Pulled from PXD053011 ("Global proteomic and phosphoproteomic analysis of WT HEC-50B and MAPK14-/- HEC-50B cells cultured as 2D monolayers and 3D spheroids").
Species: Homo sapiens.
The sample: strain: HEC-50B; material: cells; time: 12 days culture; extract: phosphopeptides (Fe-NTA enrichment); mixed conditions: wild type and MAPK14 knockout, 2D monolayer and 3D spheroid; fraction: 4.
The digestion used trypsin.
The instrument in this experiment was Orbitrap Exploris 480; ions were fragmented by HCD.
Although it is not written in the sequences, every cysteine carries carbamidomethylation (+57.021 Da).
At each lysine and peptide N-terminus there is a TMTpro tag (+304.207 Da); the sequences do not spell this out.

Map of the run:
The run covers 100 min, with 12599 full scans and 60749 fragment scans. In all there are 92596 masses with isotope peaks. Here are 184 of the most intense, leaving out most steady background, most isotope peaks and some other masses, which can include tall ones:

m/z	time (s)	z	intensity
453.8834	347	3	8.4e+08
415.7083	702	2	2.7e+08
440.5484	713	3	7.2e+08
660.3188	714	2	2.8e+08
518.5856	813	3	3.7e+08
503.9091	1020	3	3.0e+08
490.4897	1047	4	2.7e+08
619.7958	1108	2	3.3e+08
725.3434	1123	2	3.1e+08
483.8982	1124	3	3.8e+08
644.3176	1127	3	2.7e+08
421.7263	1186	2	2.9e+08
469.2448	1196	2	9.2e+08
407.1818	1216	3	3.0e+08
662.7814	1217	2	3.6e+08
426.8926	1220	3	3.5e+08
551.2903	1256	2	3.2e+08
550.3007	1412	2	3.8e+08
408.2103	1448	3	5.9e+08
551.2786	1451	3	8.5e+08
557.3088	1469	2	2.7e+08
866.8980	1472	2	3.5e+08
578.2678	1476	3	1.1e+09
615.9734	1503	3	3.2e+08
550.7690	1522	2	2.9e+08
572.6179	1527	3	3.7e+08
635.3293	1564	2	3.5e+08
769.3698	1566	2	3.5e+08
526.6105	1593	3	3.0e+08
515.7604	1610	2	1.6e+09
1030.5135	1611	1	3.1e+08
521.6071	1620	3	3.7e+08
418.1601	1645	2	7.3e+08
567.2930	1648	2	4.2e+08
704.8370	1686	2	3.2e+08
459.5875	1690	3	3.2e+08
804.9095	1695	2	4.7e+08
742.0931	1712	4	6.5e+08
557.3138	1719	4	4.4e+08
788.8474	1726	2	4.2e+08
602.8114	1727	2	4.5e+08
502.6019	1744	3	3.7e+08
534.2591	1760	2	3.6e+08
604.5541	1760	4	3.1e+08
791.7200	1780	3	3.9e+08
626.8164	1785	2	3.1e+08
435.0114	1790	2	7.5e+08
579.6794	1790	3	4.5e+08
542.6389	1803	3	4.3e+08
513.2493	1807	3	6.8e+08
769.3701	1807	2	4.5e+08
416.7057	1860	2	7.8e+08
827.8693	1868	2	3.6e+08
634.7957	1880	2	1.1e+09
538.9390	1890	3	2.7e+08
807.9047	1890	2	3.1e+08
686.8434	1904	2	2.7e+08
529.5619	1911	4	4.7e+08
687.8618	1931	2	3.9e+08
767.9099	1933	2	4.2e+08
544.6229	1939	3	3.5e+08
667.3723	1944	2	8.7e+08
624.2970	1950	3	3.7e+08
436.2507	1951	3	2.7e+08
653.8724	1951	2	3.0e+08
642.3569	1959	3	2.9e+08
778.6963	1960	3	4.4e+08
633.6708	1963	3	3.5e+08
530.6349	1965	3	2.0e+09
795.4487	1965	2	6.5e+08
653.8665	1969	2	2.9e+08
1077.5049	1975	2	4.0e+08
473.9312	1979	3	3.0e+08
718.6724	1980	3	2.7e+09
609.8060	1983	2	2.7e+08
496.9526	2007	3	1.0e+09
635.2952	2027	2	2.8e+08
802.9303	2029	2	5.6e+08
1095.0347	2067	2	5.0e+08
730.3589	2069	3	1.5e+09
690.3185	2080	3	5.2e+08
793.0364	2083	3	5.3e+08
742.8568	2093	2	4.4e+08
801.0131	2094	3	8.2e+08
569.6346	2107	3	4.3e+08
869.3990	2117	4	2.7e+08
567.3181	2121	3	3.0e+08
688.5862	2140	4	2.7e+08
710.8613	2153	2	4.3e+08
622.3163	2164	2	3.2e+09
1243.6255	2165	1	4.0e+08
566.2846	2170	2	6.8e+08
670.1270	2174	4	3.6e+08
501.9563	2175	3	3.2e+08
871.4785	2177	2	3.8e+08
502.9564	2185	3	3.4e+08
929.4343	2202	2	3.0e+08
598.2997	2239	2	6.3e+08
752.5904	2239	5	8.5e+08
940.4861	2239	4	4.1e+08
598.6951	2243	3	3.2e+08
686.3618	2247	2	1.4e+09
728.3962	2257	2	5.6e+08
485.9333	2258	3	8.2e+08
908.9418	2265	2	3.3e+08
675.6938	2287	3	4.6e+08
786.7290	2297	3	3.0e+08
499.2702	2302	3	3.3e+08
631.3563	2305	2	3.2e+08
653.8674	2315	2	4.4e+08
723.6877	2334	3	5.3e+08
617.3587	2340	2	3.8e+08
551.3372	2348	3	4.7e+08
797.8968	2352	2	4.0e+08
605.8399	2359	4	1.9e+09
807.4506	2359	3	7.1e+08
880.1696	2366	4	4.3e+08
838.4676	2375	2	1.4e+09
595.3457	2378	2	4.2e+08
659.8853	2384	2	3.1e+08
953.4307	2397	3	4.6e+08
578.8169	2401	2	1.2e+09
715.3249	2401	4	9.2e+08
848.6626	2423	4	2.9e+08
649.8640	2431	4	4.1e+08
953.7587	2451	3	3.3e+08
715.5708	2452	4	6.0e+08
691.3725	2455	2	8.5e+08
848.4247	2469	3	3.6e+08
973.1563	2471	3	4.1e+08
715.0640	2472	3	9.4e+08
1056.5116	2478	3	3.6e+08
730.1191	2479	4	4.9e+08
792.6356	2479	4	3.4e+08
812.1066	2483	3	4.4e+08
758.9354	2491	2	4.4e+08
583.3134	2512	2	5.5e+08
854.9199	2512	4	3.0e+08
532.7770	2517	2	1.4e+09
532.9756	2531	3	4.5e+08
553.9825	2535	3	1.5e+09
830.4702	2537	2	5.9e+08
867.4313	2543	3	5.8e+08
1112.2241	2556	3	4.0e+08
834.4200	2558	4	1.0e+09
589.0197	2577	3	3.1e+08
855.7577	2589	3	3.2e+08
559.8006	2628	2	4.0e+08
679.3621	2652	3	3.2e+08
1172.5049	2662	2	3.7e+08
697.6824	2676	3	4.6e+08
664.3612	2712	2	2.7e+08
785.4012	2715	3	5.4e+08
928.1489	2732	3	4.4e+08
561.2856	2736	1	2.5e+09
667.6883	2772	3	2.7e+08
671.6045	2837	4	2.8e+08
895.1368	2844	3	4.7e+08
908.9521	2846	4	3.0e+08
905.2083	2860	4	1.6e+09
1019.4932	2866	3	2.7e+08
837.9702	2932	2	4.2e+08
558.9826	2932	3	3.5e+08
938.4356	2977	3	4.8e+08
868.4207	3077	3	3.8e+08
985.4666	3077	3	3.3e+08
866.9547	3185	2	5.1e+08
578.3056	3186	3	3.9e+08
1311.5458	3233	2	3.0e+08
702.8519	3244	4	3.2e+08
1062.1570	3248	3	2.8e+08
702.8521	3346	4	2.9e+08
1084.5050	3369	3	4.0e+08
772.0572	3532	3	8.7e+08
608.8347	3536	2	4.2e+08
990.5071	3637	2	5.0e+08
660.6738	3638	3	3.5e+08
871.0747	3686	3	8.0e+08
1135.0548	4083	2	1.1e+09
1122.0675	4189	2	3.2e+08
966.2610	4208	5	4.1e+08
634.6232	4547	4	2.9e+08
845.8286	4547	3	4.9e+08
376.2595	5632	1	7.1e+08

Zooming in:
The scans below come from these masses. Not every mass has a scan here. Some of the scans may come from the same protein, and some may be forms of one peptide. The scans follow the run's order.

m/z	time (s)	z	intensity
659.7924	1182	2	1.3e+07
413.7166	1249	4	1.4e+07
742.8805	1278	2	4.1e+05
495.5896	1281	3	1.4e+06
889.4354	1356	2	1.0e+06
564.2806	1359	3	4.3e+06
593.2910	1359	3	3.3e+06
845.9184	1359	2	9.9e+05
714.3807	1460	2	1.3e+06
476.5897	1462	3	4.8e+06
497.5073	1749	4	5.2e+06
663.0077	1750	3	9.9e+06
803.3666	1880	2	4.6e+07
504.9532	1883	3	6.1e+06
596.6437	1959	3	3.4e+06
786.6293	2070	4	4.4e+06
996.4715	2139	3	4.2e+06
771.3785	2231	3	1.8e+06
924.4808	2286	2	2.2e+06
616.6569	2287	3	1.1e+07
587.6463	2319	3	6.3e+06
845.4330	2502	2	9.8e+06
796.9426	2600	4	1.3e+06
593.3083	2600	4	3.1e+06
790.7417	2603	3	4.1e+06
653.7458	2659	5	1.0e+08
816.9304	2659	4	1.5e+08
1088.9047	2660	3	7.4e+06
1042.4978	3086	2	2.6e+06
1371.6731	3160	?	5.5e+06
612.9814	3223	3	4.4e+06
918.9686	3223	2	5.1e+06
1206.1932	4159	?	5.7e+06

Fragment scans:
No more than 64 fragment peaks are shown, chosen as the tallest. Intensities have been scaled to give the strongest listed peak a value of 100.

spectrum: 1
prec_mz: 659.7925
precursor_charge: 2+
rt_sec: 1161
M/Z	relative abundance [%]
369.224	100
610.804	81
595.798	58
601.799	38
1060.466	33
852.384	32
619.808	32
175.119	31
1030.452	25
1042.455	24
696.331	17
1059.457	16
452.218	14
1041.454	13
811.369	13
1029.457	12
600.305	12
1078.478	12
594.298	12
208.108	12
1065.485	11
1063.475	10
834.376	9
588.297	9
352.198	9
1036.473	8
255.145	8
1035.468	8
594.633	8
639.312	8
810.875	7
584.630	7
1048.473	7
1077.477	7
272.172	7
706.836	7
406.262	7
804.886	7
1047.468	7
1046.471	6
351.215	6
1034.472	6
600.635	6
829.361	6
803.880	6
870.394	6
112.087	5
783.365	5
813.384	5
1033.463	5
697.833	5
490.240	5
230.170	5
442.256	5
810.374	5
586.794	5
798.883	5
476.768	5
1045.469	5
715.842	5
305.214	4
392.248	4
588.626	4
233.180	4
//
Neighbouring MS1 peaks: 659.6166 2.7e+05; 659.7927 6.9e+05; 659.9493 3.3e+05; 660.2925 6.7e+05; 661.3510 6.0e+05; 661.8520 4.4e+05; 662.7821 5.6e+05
Putative peptide: SCSGSS[Phospho]PPR
Probability: 0.98
Also possible: none
Protein: Serine/arginine repetitive matrix protein 2 (SRRM2, Q9UQ35)
Fragment annotation: 175.119 y1; 272.172 y2; 369.224 y3; 392.248 b1; 639.312 b3; 696.331 b4; 783.365 b5; 255.145 y2-NH3; 351.215 y3-H2O; 352.198 y3-NH3; 829.361 y8-H3PO4; 852.384 b6-H3PO4; 610.804 p-H3PO4 2+; 112.087 R-NH3 immonium; 305.214 whole tag

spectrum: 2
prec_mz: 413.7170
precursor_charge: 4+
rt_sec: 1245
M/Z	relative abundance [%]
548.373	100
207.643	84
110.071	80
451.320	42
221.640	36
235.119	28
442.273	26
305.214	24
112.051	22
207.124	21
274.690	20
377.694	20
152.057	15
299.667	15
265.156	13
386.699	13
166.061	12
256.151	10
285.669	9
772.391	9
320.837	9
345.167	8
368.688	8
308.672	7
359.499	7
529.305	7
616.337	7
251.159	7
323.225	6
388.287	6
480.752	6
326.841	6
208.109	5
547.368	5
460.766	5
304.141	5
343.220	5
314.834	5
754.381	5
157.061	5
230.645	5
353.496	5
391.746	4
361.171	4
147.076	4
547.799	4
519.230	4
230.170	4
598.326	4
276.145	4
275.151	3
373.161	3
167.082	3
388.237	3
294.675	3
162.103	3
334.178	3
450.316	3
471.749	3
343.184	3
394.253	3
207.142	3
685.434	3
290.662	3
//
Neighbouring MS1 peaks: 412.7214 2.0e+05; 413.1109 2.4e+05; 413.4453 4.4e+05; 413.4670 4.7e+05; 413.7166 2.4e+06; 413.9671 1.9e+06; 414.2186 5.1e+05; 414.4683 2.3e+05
Putative peptide: HSSS[Phospho]SPHPK
Probability: 0.50
Also possible: HSSSS[Phospho]PHPK (prob. 0.40); HSS[Phospho]SSPHPK (prob. 0.10)
Positional isomers that this scan does not fully resolve.
Protein: Serine/arginine repetitive matrix protein 2 (SRRM2, Q9UQ35)
Fragment annotation under the best match: 451.320 y1; 548.373 y2; 274.690 y2 2+; 685.434 y3; 343.220 y3 2+; 391.746 y4 2+; 442.273 b1; 221.640 b1 2+; 529.305 b2; 265.156 b2 2+; 616.337 b3; 308.672 b3 2+; 256.151 b2-H2O 2+; 598.326 b3-H2O; 299.667 b3-H2O 2+; 343.184 b4-H3PO4 2+; 772.391 b5-H3PO4; 386.699 b5-H3PO4 2+; 207.124 int. PH-CO; 235.119 int. PH; 110.071 H immonium; 305.214 whole tag

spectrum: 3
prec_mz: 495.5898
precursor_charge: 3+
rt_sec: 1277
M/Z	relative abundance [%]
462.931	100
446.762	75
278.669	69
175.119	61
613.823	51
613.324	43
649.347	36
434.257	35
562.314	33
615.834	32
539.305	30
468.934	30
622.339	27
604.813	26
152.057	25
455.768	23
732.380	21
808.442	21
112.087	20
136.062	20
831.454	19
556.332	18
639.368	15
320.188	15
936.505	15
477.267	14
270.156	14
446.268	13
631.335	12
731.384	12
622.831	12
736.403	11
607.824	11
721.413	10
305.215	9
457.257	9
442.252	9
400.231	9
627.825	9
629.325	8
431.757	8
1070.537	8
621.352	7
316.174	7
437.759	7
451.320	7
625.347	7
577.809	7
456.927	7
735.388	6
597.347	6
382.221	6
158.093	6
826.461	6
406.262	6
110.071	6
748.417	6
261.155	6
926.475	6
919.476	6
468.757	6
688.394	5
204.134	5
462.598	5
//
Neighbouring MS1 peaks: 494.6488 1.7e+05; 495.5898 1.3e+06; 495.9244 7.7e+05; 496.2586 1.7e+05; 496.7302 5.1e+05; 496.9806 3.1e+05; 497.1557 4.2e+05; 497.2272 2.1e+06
Putative peptide: EQSVT[Phospho]PQRR
Probability: 0.99
Also possible: none
Protein: Serine/arginine repetitive matrix protein 2 (SRRM2, Q9UQ35)
Fragment annotation: 175.119 y1; 556.332 y4; 278.669 y4 2+; 434.257 b1; 562.314 b2; 649.347 b3; 748.417 b4; 158.093 y1-NH3; 442.252 y3-NH3; 539.305 y4-NH3; 270.156 y4-NH3 2+; 639.368 y5-H3PO4; 320.188 y5-H3PO4 2+; 477.267 y8-H3PO4 2+; 631.335 b3-H2O; 731.384 b4-NH3; 831.454 b5-H3PO4; 406.262 a1; 621.352 a3; 462.931 p-H3PO4 3+; 382.221 int. PQR; 112.087 R-NH3 immonium; 305.215 whole tag

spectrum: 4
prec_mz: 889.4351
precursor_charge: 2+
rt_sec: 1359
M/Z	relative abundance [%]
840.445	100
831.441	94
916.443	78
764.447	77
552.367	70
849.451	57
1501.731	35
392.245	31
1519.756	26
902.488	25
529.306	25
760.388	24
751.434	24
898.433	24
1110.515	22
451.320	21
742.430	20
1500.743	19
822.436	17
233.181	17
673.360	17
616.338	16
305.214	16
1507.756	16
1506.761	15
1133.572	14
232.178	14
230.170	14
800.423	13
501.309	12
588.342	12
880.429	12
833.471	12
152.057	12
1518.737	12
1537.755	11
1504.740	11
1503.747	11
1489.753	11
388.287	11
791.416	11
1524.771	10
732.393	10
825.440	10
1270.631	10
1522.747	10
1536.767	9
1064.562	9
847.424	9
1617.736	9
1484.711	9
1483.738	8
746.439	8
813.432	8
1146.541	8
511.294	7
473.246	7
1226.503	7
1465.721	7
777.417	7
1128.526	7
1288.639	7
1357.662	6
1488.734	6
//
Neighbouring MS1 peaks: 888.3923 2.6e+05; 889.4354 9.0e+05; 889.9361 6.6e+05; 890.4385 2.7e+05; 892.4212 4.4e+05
Putative peptide: SHSGSSS[Phospho]PDTK
Probability: 0.99
Also possible: none
Protein: Serine/arginine repetitive matrix protein 2 (SRRM2, Q9UQ35)
Fragment annotation: 451.320 y1; 552.367 y2; 764.447 y4; 392.245 b1; 529.306 b2; 616.338 b3; 673.360 b4; 760.388 b5; 847.424 b6; 1226.503 b9; 746.439 y4-H2O; 833.471 y5-H3PO4; 1064.562 y8-H3PO4; 1288.639 y10-H3PO4; 511.294 b2-H2O; 916.443 b7-H3PO4; 1128.526 b9-H3PO4; 501.309 a2; 588.342 a3; 732.393 a5; 840.445 p-H3PO4 2+; 880.429 p-H2O 2+; 305.214 whole tag

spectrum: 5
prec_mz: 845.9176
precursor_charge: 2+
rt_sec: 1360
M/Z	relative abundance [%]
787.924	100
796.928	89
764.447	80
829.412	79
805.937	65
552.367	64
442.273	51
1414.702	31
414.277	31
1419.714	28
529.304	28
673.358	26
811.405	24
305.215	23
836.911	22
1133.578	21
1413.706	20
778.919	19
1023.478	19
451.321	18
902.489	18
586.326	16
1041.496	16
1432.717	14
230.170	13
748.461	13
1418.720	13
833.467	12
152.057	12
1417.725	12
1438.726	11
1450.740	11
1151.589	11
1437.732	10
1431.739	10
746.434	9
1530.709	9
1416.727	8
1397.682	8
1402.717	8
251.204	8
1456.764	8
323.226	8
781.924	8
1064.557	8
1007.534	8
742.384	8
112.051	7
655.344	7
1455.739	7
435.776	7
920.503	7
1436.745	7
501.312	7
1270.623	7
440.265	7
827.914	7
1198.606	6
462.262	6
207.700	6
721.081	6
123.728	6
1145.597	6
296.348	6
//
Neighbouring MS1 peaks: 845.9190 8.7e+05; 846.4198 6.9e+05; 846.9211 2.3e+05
Compared with scan 4, the neutral mass is about 87.04 Da lighter. The peaks in common include that scan's y1, y2 and y4. Moved by the same mass: that scan's b2 to 442.273 (b1 here), b3 to 529.304 (b2 here), b4 to 586.326 (b3 here), b5 to 673.358 (b4 here).
Putative peptide: HSGSSS[Phospho]PDTK
Probability: 0.98
Also possible: none
Protein: Serine/arginine repetitive matrix protein 2 (SRRM2, Q9UQ35)
Fragment annotation: 451.321 y1; 552.367 y2; 764.447 y4; 442.273 b1; 529.304 b2; 586.326 b3; 673.358 b4; 746.434 y4-H2O; 833.467 y5-H3PO4; 920.503 y6-H3PO4; 1007.534 y7-H3PO4; 1064.557 y8-H3PO4; 1151.589 y9-H3PO4; 655.344 b4-H2O; 742.384 b5-H2O; 829.412 b6-H3PO4; 1041.496 b8-H3PO4; 414.277 a1; 501.312 a2; 796.928 p-H3PO4 2+; 836.911 p-H2O 2+; 305.215 whole tag

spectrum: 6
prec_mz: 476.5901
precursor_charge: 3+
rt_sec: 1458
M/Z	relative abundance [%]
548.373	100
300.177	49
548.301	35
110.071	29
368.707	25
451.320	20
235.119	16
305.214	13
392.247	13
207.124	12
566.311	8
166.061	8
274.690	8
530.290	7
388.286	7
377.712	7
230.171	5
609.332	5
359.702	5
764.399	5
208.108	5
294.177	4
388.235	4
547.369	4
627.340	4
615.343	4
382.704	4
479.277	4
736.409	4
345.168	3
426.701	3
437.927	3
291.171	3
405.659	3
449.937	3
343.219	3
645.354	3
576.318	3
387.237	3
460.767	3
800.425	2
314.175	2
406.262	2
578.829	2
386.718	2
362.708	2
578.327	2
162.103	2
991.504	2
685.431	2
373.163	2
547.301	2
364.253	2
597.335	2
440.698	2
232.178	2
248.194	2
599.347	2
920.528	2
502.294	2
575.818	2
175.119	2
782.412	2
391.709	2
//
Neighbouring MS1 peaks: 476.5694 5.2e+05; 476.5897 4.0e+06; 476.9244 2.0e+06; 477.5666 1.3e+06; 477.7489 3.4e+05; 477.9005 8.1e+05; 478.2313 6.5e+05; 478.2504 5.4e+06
Putative peptide: SSS[Phospho]PHPK
Probability: 0.98
Also possible: none
Protein: Serine/arginine repetitive matrix protein 2 (SRRM2, Q9UQ35)
Fragment annotation: 451.320 y1; 548.373 y2; 274.690 y2 2+; 685.431 y3; 343.219 y3 2+; 392.247 b1; 479.277 b2; 440.698 b5 2+; 548.301 b3-H3PO4; 645.354 b4-H3PO4; 782.412 b5-H3PO4; 391.709 b5-H3PO4 2+; 364.253 a1; 207.124 int. PH-CO; 235.119 int. PH; 110.071 H immonium; 305.214 whole tag

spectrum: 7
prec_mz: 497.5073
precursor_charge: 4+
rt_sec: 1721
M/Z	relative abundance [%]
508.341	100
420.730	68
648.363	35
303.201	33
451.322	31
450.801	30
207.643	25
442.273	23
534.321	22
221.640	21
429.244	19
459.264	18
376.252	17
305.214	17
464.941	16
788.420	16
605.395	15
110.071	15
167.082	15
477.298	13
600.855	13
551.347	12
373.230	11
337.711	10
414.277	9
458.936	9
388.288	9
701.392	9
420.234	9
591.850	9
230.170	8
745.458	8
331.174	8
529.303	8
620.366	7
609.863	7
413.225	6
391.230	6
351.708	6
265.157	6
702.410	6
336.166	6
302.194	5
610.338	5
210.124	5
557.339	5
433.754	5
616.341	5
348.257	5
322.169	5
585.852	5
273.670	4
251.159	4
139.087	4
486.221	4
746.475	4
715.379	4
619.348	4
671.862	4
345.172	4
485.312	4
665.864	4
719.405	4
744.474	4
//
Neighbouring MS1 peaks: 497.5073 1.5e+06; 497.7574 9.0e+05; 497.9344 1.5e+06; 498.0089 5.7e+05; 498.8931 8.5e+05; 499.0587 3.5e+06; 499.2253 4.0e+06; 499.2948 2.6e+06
Putative peptide: HSCSGSS[Phospho]PPRVK
Probability: 0.95
Also possible: none
Protein: Serine/arginine repetitive matrix protein 2 (SRRM2, Q9UQ35)
Fragment annotation: 451.322 y1; 450.801 y5 2+; 442.273 b1; 221.640 b1 2+; 529.303 b2; 265.157 b2 2+; 345.172 b3 2+; 485.312 y6-H3PO4 2+; 557.339 y8-H3PO4 2+; 600.855 y9-H3PO4 2+; 336.166 b3-H2O 2+; 414.277 a1; 110.071 H immonium; 305.214 whole tag

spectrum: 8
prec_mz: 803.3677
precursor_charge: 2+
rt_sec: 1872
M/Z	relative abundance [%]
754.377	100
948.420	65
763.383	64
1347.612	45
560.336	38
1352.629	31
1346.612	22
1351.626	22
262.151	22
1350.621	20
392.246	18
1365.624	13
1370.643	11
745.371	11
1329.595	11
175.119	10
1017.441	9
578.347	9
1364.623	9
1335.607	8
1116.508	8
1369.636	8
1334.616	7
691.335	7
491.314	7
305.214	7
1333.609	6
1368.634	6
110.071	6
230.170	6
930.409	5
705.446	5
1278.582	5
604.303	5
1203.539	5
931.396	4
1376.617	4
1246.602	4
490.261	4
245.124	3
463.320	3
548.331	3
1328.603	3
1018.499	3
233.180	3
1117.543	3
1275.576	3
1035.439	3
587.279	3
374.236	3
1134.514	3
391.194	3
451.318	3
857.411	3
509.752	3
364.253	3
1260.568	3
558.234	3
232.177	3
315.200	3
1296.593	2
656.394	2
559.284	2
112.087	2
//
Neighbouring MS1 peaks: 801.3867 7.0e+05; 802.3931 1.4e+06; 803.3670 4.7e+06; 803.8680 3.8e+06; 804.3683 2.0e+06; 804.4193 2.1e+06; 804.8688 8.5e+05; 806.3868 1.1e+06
Putative peptide: SVS[Phospho]PCSNVESR
Probability: 0.99
Also possible: none
Protein: Serine/arginine repetitive matrix protein 2 (SRRM2, Q9UQ35)
Fragment annotation: 175.119 y1; 262.151 y2; 391.194 y3; 490.261 y4; 604.303 y5; 691.335 y6; 948.420 y8; 392.246 b1; 491.314 b2; 245.124 y2-NH3; 587.279 y5-NH3; 930.409 y8-H2O; 931.396 y8-NH3; 1017.441 y9-H3PO4; 1116.508 y10-H3PO4; 560.336 b3-H3PO4; 1018.499 b7-H3PO4; 1246.602 b9-H3PO4; 364.253 a1; 463.320 a2; 754.377 p-H3PO4 2+; 558.234 int. PCSNV; 112.087 R-NH3 immonium; 305.214 whole tag

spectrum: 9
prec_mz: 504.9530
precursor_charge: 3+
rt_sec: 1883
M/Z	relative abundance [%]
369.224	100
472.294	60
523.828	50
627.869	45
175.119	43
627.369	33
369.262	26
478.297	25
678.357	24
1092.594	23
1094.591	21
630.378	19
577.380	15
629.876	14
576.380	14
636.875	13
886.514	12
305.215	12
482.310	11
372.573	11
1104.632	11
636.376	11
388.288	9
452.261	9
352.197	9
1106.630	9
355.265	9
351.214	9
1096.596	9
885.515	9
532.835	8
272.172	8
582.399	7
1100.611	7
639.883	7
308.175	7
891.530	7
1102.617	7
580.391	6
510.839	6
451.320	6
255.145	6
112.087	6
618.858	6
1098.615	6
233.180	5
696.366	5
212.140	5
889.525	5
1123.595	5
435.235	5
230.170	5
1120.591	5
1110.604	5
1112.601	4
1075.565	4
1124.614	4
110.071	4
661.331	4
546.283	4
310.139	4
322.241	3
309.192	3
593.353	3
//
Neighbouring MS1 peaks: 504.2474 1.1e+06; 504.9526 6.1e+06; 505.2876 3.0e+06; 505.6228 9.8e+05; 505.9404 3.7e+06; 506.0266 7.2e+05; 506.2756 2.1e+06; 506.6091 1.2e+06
Putative peptide: KPET[Phospho]PPR
Probability: 0.99
Also possible: none
Protein: Serine/arginine repetitive matrix protein 2 (SRRM2, Q9UQ35)
Fragment annotation: 175.119 y1; 272.172 y2; 369.224 y3; 369.262 b1 2+; 482.310 b3 2+; 255.145 y2-NH3; 351.214 y3-H2O; 352.197 y3-NH3; 452.261 y4-H3PO4; 678.357 y6-H3PO4; 523.828 b4-H3PO4 2+; 472.294 p-H3PO4 3+; 112.087 R-NH3 immonium; 305.215 whole tag

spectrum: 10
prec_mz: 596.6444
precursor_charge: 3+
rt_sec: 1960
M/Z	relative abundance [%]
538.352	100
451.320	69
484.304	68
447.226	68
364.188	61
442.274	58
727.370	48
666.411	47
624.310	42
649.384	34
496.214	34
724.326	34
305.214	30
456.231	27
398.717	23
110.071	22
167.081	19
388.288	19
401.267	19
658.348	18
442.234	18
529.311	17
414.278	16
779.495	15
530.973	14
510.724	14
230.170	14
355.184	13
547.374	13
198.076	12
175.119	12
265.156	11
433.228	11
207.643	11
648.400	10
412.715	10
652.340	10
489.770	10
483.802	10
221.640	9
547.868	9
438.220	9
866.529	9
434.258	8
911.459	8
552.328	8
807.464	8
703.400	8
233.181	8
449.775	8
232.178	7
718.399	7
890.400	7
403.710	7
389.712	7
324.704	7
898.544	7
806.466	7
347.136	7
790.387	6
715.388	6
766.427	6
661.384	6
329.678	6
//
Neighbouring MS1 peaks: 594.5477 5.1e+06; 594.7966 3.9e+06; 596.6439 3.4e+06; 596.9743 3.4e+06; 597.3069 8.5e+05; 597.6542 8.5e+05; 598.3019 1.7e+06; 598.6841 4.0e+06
Putative peptide: HSES[Phospho]PSLQSK
Probability: 0.99
Also possible: none
Protein: Serine/arginine repetitive matrix protein 2 (SRRM2, Q9UQ35)
Fragment annotation: 451.320 y1; 538.352 y2; 666.411 y3; 779.495 y4; 866.529 y5; 442.274 b1; 221.640 b1 2+; 529.311 b2; 265.156 b2 2+; 658.348 b3; 329.678 b3 2+; 648.400 y3-H2O; 649.384 y3-NH3; 324.704 y3-H2O 2+; 727.370 b4-H3PO4; 364.188 b4-H3PO4 2+; 412.715 b5-H3PO4 2+; 911.459 b6-H3PO4; 456.231 b6-H3PO4 2+; 496.214 b6-H2O 2+; 414.278 a1; 110.071 H immonium; 305.214 whole tag

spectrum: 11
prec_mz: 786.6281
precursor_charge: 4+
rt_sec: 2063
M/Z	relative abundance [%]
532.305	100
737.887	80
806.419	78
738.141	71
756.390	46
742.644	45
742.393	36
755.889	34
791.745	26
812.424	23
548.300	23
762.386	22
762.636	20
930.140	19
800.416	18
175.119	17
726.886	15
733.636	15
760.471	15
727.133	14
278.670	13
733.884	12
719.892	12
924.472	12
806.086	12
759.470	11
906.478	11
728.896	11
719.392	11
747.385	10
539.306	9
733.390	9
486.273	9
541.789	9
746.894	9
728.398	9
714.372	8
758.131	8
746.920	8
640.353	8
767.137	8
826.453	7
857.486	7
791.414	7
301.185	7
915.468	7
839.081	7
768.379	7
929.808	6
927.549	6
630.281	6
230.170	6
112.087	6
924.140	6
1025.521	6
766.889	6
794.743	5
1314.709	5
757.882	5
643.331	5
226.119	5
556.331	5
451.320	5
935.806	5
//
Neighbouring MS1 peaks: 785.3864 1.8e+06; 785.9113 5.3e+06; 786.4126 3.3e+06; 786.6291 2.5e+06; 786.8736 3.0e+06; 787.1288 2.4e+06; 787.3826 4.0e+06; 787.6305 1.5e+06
Putative peptide: SGT[Phospho]PPRQGSITS[Phospho]PQANEQSVTPQRR
Probability: 0.45
Also possible: SGT[Phospho]PPRQGS[Phospho]ITSPQANEQSVTPQRR (prob. 0.25); S[Phospho]GTPPRQGSITS[Phospho]PQANEQSVTPQRR (prob. 0.10); S[Phospho]GTPPRQGS[Phospho]ITSPQANEQSVTPQRR (prob. 0.05)
Positional isomers that this scan does not fully resolve.
Protein: Serine/arginine repetitive matrix protein 2 (SRRM2, Q9UQ35)
Fragment annotation under the best match: 175.119 y1; 556.331 y4; 278.670 y4 2+; 486.273 y8 2+; 643.331 y11 2+; 755.889 y13 2+; 630.281 b3; 539.306 y4-NH3; 640.353 y5-NH3; 826.453 y7-NH3; 541.789 y9-H2O 2+; 532.305 b3-H3PO4; 768.379 b12-H3PO4 2+; 112.087 R-NH3 immonium; 756.390 y13 2+ isotope

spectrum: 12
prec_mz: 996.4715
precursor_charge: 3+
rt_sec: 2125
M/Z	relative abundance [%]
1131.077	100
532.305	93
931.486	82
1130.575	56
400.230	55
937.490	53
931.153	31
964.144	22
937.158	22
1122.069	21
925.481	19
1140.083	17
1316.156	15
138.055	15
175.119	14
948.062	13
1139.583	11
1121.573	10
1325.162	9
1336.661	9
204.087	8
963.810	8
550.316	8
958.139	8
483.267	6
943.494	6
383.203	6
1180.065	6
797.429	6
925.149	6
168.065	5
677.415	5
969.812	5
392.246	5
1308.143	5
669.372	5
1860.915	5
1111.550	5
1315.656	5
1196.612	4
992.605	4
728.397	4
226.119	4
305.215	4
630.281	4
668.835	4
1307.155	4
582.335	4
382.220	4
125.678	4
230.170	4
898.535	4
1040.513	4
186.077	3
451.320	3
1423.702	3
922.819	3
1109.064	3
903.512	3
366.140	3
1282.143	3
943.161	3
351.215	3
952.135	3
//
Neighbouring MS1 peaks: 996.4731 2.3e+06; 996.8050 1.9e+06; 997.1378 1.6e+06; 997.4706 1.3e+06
Putative peptide: SGT[Phospho]PPRQGSITSPQANEQSVT[Phospho]PQR
Probability: 0.90
Also possible: none
Protein: Serine/arginine repetitive matrix protein 2 (SRRM2, Q9UQ35)
Fragment annotation: 175.119 y1; 400.230 y3; 392.246 b1; 630.281 b3; 382.220 y3-H2O; 383.203 y3-NH3; 483.267 y4-H3PO4; 582.335 y5-H3PO4; 669.372 y6-H3PO4; 797.429 y7-H3PO4; 1040.513 y9-H3PO4; 1111.550 y10-H3PO4; 1336.661 y12-H3PO4; 668.835 y12-H3PO4 2+; 1423.702 y13-H3PO4; 1130.575 y21-H3PO4 2+; 532.305 b3-H3PO4; 728.397 b12-H3PO4 2+; 963.810 p-H3PO4 3+; 351.215 int. PPR; 305.215 whole tag; 964.144 p-H3PO4 3+ isotope; 1131.077 y21-H3PO4 2+ isotope

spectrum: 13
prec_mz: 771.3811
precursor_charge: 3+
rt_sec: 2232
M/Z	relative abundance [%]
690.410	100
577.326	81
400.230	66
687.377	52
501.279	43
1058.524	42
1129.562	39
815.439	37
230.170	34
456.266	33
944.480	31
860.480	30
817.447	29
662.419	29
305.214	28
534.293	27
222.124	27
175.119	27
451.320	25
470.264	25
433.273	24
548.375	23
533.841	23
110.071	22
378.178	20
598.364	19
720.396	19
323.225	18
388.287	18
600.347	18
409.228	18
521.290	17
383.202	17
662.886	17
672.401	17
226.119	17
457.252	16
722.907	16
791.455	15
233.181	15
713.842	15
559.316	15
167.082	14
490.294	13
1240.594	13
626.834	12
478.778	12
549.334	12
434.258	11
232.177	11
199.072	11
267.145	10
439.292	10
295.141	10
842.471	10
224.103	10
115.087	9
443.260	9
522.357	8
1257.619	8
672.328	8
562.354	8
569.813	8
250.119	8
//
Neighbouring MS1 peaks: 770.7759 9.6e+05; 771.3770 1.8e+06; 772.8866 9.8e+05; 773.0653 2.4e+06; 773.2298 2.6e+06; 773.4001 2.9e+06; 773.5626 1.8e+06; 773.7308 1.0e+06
Putative peptide: QGSITS[Phospho]PQANEQSVTPQR
Probability: 0.98
Also possible: none
Protein: Serine/arginine repetitive matrix protein 2 (SRRM2, Q9UQ35)
Fragment annotation: 175.119 y1; 400.230 y3; 501.279 y4; 600.347 y5; 687.377 y6; 815.439 y7; 944.480 y8; 1058.524 y9; 1129.562 y10; 1257.619 y11; 433.273 b1; 490.294 b2; 577.326 b3; 690.410 b4; 791.455 b5; 383.202 y3-NH3; 1240.594 y11-NH3; 559.316 b3-H2O; 672.401 b4-H2O; 860.480 b6-H3PO4; 549.334 a3; 662.419 a4; 226.119 int. PQ; 305.214 whole tag

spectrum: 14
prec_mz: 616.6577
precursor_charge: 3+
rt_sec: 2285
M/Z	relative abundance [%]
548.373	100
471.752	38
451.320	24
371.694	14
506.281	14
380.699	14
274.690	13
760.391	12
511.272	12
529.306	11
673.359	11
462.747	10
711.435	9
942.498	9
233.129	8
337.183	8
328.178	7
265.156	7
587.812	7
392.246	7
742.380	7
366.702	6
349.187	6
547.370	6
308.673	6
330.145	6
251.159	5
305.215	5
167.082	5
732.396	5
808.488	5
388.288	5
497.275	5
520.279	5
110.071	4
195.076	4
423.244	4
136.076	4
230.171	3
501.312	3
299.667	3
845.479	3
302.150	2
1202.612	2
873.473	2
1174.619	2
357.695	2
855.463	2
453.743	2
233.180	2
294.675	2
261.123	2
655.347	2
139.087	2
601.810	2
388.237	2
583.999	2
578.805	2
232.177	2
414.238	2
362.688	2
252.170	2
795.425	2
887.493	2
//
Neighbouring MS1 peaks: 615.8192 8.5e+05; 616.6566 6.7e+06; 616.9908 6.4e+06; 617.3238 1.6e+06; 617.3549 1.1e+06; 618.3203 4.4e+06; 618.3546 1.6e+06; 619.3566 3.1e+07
Putative peptide: SHSGSIS[Phospho]PYPK
Probability: 0.99
Also possible: none
Protein: Serine/arginine repetitive matrix protein 2 (SRRM2, Q9UQ35)
Fragment annotation: 451.320 y1; 548.373 y2; 274.690 y2 2+; 711.435 y3; 808.488 y4; 392.246 b1; 529.306 b2; 265.156 b2 2+; 308.673 b3 2+; 673.359 b4; 337.183 b4 2+; 760.391 b5; 380.699 b5 2+; 873.473 b6; 299.667 b3-H2O 2+; 655.347 b4-H2O; 328.178 b4-H2O 2+; 742.380 b5-H2O; 371.694 b5-H2O 2+; 855.463 b6-H2O; 942.498 b7-H3PO4; 471.752 b7-H3PO4 2+; 520.279 b8-H3PO4 2+; 1202.612 b9-H3PO4; 601.810 b9-H3PO4 2+; 501.312 a2; 732.396 a5; 845.479 a6; 583.999 p-H3PO4 3+; 233.129 int. PY-CO; 261.123 int. PY; 110.071 H immonium; 136.076 Y immonium; 305.215 whole tag

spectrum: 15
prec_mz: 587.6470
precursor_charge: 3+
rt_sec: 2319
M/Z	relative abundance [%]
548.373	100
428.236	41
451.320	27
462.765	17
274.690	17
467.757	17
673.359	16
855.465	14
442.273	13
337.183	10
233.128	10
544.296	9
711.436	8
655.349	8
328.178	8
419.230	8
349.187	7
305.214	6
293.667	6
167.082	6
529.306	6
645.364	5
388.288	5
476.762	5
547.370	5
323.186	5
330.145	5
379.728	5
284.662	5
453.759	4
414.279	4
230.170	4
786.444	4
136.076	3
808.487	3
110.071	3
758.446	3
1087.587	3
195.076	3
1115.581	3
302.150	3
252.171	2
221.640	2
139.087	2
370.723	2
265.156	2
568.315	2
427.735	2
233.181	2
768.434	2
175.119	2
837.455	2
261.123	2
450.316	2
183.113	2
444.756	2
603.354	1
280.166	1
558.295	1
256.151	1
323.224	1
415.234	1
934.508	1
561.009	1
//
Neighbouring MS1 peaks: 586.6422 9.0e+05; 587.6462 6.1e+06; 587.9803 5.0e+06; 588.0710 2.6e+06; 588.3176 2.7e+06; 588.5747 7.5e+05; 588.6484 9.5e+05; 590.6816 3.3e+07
Against scan 14, this peptide measures about 87.03 Da lighter. Shared peaks include that scan's y1, y2, y2 2+, y3 and y4. Moved by the same mass, divided by the ion's charge: scan 14's b2 to 442.273 (b1 here), b2 2+ to 221.640 (b1 2+ here), b3 2+ to 265.156 (b2 2+ here), b4 2+ to 293.667 (b3 2+ here), b5 to 673.359 (b4 here).
Putative peptide: HSGSIS[Phospho]PYPK
Probability: 0.99
Also possible: none
Protein: Serine/arginine repetitive matrix protein 2 (SRRM2, Q9UQ35)
Fragment annotation: 451.320 y1; 548.373 y2; 274.690 y2 2+; 711.436 y3; 808.487 y4; 442.273 b1; 221.640 b1 2+; 529.306 b2; 265.156 b2 2+; 293.667 b3 2+; 673.359 b4; 337.183 b4 2+; 786.444 b5; 256.151 b2-H2O 2+; 568.315 b3-H2O; 284.662 b3-H2O 2+; 655.349 b4-H2O; 328.178 b4-H2O 2+; 768.434 b5-H2O; 855.465 b6-H3PO4; 428.236 b6-H3PO4 2+; 476.762 b7-H3PO4 2+; 1115.581 b8-H3PO4; 558.295 b8-H3PO4 2+; 414.279 a1; 645.364 a4; 758.446 a5; 233.128 int. PY-CO; 261.123 int. PY; 110.071 H immonium; 136.076 Y immonium; 305.214 whole tag

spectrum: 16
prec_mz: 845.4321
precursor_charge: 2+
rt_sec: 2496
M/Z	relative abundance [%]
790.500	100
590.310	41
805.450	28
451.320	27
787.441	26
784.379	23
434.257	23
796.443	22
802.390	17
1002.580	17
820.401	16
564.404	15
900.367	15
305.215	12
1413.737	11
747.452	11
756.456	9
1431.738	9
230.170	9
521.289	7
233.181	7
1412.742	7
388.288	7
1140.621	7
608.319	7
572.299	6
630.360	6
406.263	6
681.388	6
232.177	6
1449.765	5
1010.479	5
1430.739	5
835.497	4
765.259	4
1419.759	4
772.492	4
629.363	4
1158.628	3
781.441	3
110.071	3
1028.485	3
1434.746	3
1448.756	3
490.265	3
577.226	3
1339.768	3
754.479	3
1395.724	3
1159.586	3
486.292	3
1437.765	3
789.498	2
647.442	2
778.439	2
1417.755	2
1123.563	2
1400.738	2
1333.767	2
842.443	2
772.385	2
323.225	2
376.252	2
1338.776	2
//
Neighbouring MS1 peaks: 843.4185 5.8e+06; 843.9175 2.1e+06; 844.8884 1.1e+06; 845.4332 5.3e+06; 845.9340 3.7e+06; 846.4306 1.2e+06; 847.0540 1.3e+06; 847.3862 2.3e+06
Putative peptide: ESS[Phospho]PDPELK
Probability: 0.99
Also possible: none
Protein: Serine/arginine repetitive matrix protein 2 (SRRM2, Q9UQ35)
Fragment annotation: 451.320 y1; 564.404 y2; 790.500 y4; 1002.580 y6; 434.257 b1; 521.289 b2; 900.367 b5; 772.492 y4-H2O; 1158.628 y8-H3PO4; 590.310 b3-H3PO4; 802.390 b5-H3PO4; 1028.485 b7-H3PO4; 406.263 a1; 796.443 p-H3PO4 2+; 305.215 whole tag

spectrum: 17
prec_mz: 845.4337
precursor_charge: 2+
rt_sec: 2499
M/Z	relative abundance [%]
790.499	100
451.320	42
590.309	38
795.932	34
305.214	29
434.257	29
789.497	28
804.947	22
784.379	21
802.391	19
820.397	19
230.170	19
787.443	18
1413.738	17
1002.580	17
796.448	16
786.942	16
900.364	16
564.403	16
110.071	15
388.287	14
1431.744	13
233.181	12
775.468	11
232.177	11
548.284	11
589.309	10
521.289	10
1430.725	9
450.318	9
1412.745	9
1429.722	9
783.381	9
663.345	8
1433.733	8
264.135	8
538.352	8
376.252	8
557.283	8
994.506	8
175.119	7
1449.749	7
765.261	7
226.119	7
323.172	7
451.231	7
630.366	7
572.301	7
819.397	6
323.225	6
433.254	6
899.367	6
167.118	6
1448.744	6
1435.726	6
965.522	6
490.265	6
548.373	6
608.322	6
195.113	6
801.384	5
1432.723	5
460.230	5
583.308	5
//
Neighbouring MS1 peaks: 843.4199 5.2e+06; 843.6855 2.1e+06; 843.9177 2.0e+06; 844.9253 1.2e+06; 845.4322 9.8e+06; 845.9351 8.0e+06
Same precursor as scan 16 and at about the same time. The peaks in common include that scan's b1, b2, b5, y1, y2, y4 and y6.
Putative peptide: ESS[Phospho]PDPELK
Probability: 0.99
Also possible: none
Protein: Serine/arginine repetitive matrix protein 2 (SRRM2, Q9UQ35)
Fragment annotation: 451.320 y1; 564.403 y2; 790.499 y4; 1002.580 y6; 434.257 b1; 521.289 b2; 900.364 b5; 590.309 b3-H3PO4; 802.391 b5-H3PO4; 796.448 p-H3PO4 2+; 305.214 whole tag

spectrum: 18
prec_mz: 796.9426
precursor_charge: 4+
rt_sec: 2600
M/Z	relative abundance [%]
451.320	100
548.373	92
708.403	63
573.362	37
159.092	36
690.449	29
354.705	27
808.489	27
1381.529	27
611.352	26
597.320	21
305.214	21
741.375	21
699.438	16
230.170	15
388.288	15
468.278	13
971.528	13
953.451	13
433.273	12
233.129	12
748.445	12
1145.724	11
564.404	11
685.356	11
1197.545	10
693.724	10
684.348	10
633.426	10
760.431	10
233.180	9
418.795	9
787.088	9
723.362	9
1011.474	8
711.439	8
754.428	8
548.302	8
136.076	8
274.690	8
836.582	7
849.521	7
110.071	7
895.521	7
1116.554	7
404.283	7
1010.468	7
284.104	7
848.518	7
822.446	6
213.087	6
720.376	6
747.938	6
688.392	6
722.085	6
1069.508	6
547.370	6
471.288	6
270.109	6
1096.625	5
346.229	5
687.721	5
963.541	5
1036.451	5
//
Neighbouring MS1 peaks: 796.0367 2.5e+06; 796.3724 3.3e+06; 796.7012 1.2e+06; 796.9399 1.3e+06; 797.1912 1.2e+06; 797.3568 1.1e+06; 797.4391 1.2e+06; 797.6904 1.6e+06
Compared with scan 14, this peptide measures about 1336.79 Da heavier. Shared peaks include scan 14's y1, y2, y2 2+, y3 and y4.
Putative peptide: VKPET[Phospho]PPRQSHSGSISPYPK
Probability: 0.90
Also possible: none
Protein: Serine/arginine repetitive matrix protein 2 (SRRM2, Q9UQ35)
Fragment annotation: 451.320 y1; 548.373 y2; 274.690 y2 2+; 711.439 y3; 808.489 y4; 895.521 y5; 971.528 y15 2+; 404.283 b1; 836.582 b2; 418.795 b2 2+; 1145.724 b5-H3PO4; 573.362 b5-H3PO4 2+; 1096.625 b15-H3PO4 2+; 110.071 H immonium; 136.076 Y immonium; 305.214 whole tag

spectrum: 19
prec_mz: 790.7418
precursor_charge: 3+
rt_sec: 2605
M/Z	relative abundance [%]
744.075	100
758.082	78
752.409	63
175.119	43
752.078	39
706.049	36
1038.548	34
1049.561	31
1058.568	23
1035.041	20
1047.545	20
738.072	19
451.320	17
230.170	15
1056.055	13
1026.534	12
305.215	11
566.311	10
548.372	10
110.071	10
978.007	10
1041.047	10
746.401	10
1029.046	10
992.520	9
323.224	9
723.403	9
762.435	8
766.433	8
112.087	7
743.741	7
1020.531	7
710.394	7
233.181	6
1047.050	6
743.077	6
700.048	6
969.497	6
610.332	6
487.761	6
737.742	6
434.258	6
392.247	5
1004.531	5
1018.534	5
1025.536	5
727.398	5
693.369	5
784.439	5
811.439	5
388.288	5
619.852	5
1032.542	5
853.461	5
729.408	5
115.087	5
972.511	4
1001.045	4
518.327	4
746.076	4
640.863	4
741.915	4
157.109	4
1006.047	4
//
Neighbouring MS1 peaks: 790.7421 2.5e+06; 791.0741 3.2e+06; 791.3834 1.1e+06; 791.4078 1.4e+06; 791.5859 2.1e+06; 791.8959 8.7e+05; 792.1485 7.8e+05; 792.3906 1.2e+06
Putative peptide: SSSPVTELASRS[Phospho]PIRQDR
Probability: 0.85
Also possible: none
Protein: Serine/arginine repetitive matrix protein 2 (SRRM2, Q9UQ35)
Fragment annotation: 175.119 y1; 784.439 y6; 392.247 b1; 566.311 b3; 762.435 b5; 992.520 b7; 710.394 b11 2+; 1041.047 b16 2+; 157.109 y1-H2O; 766.433 y6-H2O; 853.461 y7-H3PO4; 640.863 y11-H3PO4 2+; 1049.561 b17-H3PO4 2+; 758.082 p-H3PO4 3+; 610.332 int. PIRQD; 112.087 R-NH3 immonium; 305.215 whole tag

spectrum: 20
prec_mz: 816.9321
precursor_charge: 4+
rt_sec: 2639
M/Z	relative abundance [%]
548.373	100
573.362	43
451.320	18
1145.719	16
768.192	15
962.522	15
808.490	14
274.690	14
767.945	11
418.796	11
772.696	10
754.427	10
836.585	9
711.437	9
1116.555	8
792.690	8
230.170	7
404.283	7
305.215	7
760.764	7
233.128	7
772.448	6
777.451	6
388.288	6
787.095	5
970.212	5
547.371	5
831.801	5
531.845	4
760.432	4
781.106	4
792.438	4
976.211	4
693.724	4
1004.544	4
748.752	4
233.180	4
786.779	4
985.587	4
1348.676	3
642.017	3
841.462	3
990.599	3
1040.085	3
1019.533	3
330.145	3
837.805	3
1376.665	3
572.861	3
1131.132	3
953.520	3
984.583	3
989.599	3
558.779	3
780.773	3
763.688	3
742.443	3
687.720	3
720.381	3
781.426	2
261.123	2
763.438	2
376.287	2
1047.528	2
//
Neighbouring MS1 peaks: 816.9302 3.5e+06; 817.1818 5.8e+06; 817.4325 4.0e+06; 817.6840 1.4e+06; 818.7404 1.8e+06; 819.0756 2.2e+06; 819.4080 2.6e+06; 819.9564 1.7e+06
Relative to scan 18, this peptide measures about 79.96 Da heavier. The peaks in common include that scan's b1, b2, b2 2+, y1, y2, y2 2+, y3 and y4.
Putative peptide: VKPET[Phospho]PPRQSHSGSIS[Phospho]PYPK
Probability: 0.80
Also possible: none
Protein: Serine/arginine repetitive matrix protein 2 (SRRM2, Q9UQ35), if the peptide is right
Fragment annotation: 451.320 y1; 548.373 y2; 274.690 y2 2+; 711.437 y3; 808.490 y4; 404.283 b1; 836.585 b2; 418.796 b2 2+; 531.845 b4 2+; 990.599 y6-H3PO4; 962.522 y15-H3PO4 2+; 1145.719 b5-H3PO4; 573.362 b5-H3PO4 2+; 1040.085 b14-H3PO4 2+; 376.287 a1; 792.438 p-H3PO4 4+; 233.128 int. PY-CO; 261.123 int. PY; 305.215 whole tag; 792.690 p-H3PO4 4+ isotope

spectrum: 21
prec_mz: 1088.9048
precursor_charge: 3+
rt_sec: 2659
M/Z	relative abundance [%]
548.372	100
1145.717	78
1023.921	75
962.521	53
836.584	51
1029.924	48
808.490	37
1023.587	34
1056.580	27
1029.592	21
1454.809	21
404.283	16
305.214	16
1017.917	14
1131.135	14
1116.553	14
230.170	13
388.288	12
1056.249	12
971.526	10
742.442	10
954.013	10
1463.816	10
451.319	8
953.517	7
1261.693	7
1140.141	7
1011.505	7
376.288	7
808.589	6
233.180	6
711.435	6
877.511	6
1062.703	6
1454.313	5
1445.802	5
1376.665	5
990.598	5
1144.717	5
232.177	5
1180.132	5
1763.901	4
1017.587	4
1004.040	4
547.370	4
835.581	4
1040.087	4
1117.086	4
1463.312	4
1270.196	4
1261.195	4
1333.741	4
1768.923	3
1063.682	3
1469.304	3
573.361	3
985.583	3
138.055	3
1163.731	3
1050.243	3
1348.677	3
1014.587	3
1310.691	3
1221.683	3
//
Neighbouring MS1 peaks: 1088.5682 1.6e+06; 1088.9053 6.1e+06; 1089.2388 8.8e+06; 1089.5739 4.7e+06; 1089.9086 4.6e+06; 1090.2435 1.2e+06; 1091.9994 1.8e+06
Relative to scan 18, the neutral mass is about 79.95 Da heavier. The peaks in common include that scan's b1, b2, y1, y2, y3 and y4. Moved by the same mass, divided by the ion's charge: that scan's y15 2+ to 1011.505.
Putative peptide: VKPET[Phospho]PPRQSHSGSIS[Phospho]PYPK
Probability: 0.98
Also possible: none
Protein: Serine/arginine repetitive matrix protein 2 (SRRM2, Q9UQ35)
Fragment annotation: 451.319 y1; 548.372 y2; 711.435 y3; 808.490 y4; 1011.505 y15 2+; 404.283 b1; 836.584 b2; 877.511 y5-H3PO4; 990.598 y6-H3PO4; 1221.683 y9-H3PO4; 962.521 y15-H3PO4 2+; 1145.717 b5-H3PO4; 573.361 b5-H3PO4 2+; 1040.087 b14-H3PO4 2+; 1180.132 b16-H3PO4 2+; 376.288 a1; 808.589 a2; 1056.249 p-H3PO4 3+; 305.214 whole tag; 1056.580 p-H3PO4 3+ isotope

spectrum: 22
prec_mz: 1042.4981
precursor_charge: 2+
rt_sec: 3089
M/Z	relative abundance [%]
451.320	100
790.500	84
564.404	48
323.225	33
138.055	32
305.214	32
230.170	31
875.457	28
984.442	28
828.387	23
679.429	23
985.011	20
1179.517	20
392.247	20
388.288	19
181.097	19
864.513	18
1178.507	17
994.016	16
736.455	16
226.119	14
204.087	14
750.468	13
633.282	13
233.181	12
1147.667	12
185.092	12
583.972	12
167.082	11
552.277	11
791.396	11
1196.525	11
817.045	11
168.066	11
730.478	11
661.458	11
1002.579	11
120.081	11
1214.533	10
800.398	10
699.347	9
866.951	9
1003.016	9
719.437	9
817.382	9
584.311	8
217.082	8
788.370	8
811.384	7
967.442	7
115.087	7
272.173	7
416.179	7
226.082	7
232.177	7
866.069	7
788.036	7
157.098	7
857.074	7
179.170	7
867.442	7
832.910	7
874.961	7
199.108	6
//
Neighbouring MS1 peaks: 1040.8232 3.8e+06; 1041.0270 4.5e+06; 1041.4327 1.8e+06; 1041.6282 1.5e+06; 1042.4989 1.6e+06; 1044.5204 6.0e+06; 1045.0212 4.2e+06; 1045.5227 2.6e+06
Against scan 17, this peptide measures about 394.13 Da heavier. Shared peaks include scan 17's y1, y2, y4 and y6. Shifted by that mass: that scan's b1 to 828.387 (b4 here).
Putative peptide: SCFESS[Phospho]PDPELK
Probability: 0.75
Also possible: SCFES[Phospho]SPDPELK (prob. 0.25)
Positional isomers that this scan does not fully resolve.
Protein: Serine/arginine repetitive matrix protein 2 (SRRM2, Q9UQ35)
Fragment annotation under the best match: 451.320 y1; 564.404 y2; 790.500 y4; 1002.579 y6; 392.247 b1; 552.277 b2; 699.347 b3; 828.387 b4; 984.442 b6-H3PO4; 1196.525 b8-H3PO4; 800.398 a4; 120.081 F immonium; 305.214 whole tag

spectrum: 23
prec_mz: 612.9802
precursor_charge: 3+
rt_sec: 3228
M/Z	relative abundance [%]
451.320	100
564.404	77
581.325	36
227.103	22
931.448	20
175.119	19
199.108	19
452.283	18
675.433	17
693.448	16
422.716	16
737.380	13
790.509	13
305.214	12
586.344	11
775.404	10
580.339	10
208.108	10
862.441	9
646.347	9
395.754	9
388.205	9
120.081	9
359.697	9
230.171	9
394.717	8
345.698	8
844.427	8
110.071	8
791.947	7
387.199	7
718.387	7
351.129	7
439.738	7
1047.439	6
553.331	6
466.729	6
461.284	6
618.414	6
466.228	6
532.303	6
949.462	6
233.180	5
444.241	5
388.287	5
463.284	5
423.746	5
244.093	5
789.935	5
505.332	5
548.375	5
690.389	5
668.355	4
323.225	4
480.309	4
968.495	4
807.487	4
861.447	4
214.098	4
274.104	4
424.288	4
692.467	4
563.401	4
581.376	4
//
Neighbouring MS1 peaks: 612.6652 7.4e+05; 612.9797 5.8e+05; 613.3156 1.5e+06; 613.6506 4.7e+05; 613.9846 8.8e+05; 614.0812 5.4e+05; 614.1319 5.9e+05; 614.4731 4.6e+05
Against scan 17, this peptide measures about 147.07 Da heavier. The peaks in common include that scan's y1 and y2. Moved by the same mass: that scan's b1 to 581.325 (b2 here), b2 to 668.355 (b3 here), b5 to 1047.439 (b6 here).
Putative peptide: FESS[Phospho]PDPELK
Probability: 0.99
Also possible: none
Protein: Serine/arginine repetitive matrix protein 2 (SRRM2, Q9UQ35)
Fragment annotation: 451.320 y1; 564.404 y2; 693.448 y3; 395.754 y4 2+; 452.283 b1; 581.325 b2; 668.355 b3; 1047.439 b6; 675.433 y3-H2O; 737.380 b4-H3PO4; 949.462 b6-H3PO4; 424.288 a1; 553.331 a2; 199.108 int. PE-CO; 227.103 int. PE; 120.081 F immonium; 305.214 whole tag

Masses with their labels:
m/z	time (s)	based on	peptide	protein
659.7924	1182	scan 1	SCSGSS[Phospho]PPR	SRRM2
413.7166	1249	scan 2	HSSS[Phospho]SPHPK (site uncertain)	SRRM2
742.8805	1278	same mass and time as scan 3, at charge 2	EQSVT[Phospho]PQRR	SRRM2
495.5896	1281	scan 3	EQSVT[Phospho]PQRR	SRRM2
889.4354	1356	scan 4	SHSGSSS[Phospho]PDTK	SRRM2
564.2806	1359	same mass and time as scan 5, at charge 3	HSGSSS[Phospho]PDTK	SRRM2
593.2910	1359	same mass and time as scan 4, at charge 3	SHSGSSS[Phospho]PDTK	SRRM2
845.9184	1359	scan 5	HSGSSS[Phospho]PDTK	SRRM2
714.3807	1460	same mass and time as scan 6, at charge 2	SSS[Phospho]PHPK	SRRM2
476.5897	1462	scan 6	SSS[Phospho]PHPK	SRRM2
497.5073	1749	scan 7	HSCSGSS[Phospho]PPRVK	SRRM2
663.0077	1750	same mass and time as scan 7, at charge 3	HSCSGSS[Phospho]PPRVK	SRRM2
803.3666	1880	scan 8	SVS[Phospho]PCSNVESR	SRRM2
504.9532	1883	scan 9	KPET[Phospho]PPR	SRRM2
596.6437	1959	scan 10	HSES[Phospho]PSLQSK	SRRM2
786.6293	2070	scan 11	SGT[Phospho]PPRQGSITS[Phospho]PQANEQSVTPQRR (site uncertain)	SRRM2
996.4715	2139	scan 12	SGT[Phospho]PPRQGSITSPQANEQSVT[Phospho]PQR	SRRM2
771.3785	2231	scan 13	QGSITS[Phospho]PQANEQSVTPQR	SRRM2
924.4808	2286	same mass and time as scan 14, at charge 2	SHSGSIS[Phospho]PYPK	SRRM2
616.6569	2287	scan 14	SHSGSIS[Phospho]PYPK	SRRM2
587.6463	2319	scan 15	HSGSIS[Phospho]PYPK	SRRM2
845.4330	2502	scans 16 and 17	ESS[Phospho]PDPELK	SRRM2
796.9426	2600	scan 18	VKPET[Phospho]PPRQSHSGSISPYPK	SRRM2
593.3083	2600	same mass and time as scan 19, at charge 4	SSSPVTELASRS[Phospho]PIRQDR	SRRM2
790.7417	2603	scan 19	SSSPVTELASRS[Phospho]PIRQDR	SRRM2
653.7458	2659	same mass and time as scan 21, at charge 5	VKPET[Phospho]PPRQSHSGSIS[Phospho]PYPK	SRRM2
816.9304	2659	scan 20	VKPET[Phospho]PPRQSHSGSIS[Phospho]PYPK (uncertain)	SRRM2, if the peptide is right
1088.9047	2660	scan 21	VKPET[Phospho]PPRQSHSGSIS[Phospho]PYPK	SRRM2
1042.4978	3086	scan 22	SCFESS[Phospho]PDPELK (site uncertain)	SRRM2
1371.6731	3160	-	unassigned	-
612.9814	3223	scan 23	FESS[Phospho]PDPELK	SRRM2
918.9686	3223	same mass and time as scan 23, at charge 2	FESS[Phospho]PDPELK	SRRM2
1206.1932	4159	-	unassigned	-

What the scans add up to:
- Scans 1, 2, 3, 4, 5, 6, 7, 8, 9, 10, 11, 12, 13, 14, 15, 16, 17, 18, 19, 21, 22 and 23: 20 peptides of Serine/arginine repetitive matrix protein 2 (SRRM2, Q9UQ35). These scans cover residues 835-843, 846-882, 889-900, 952-962, 968-998, 1080-1089 and 1101-1118 of its 2752 residues. Scan 20 may belong here too.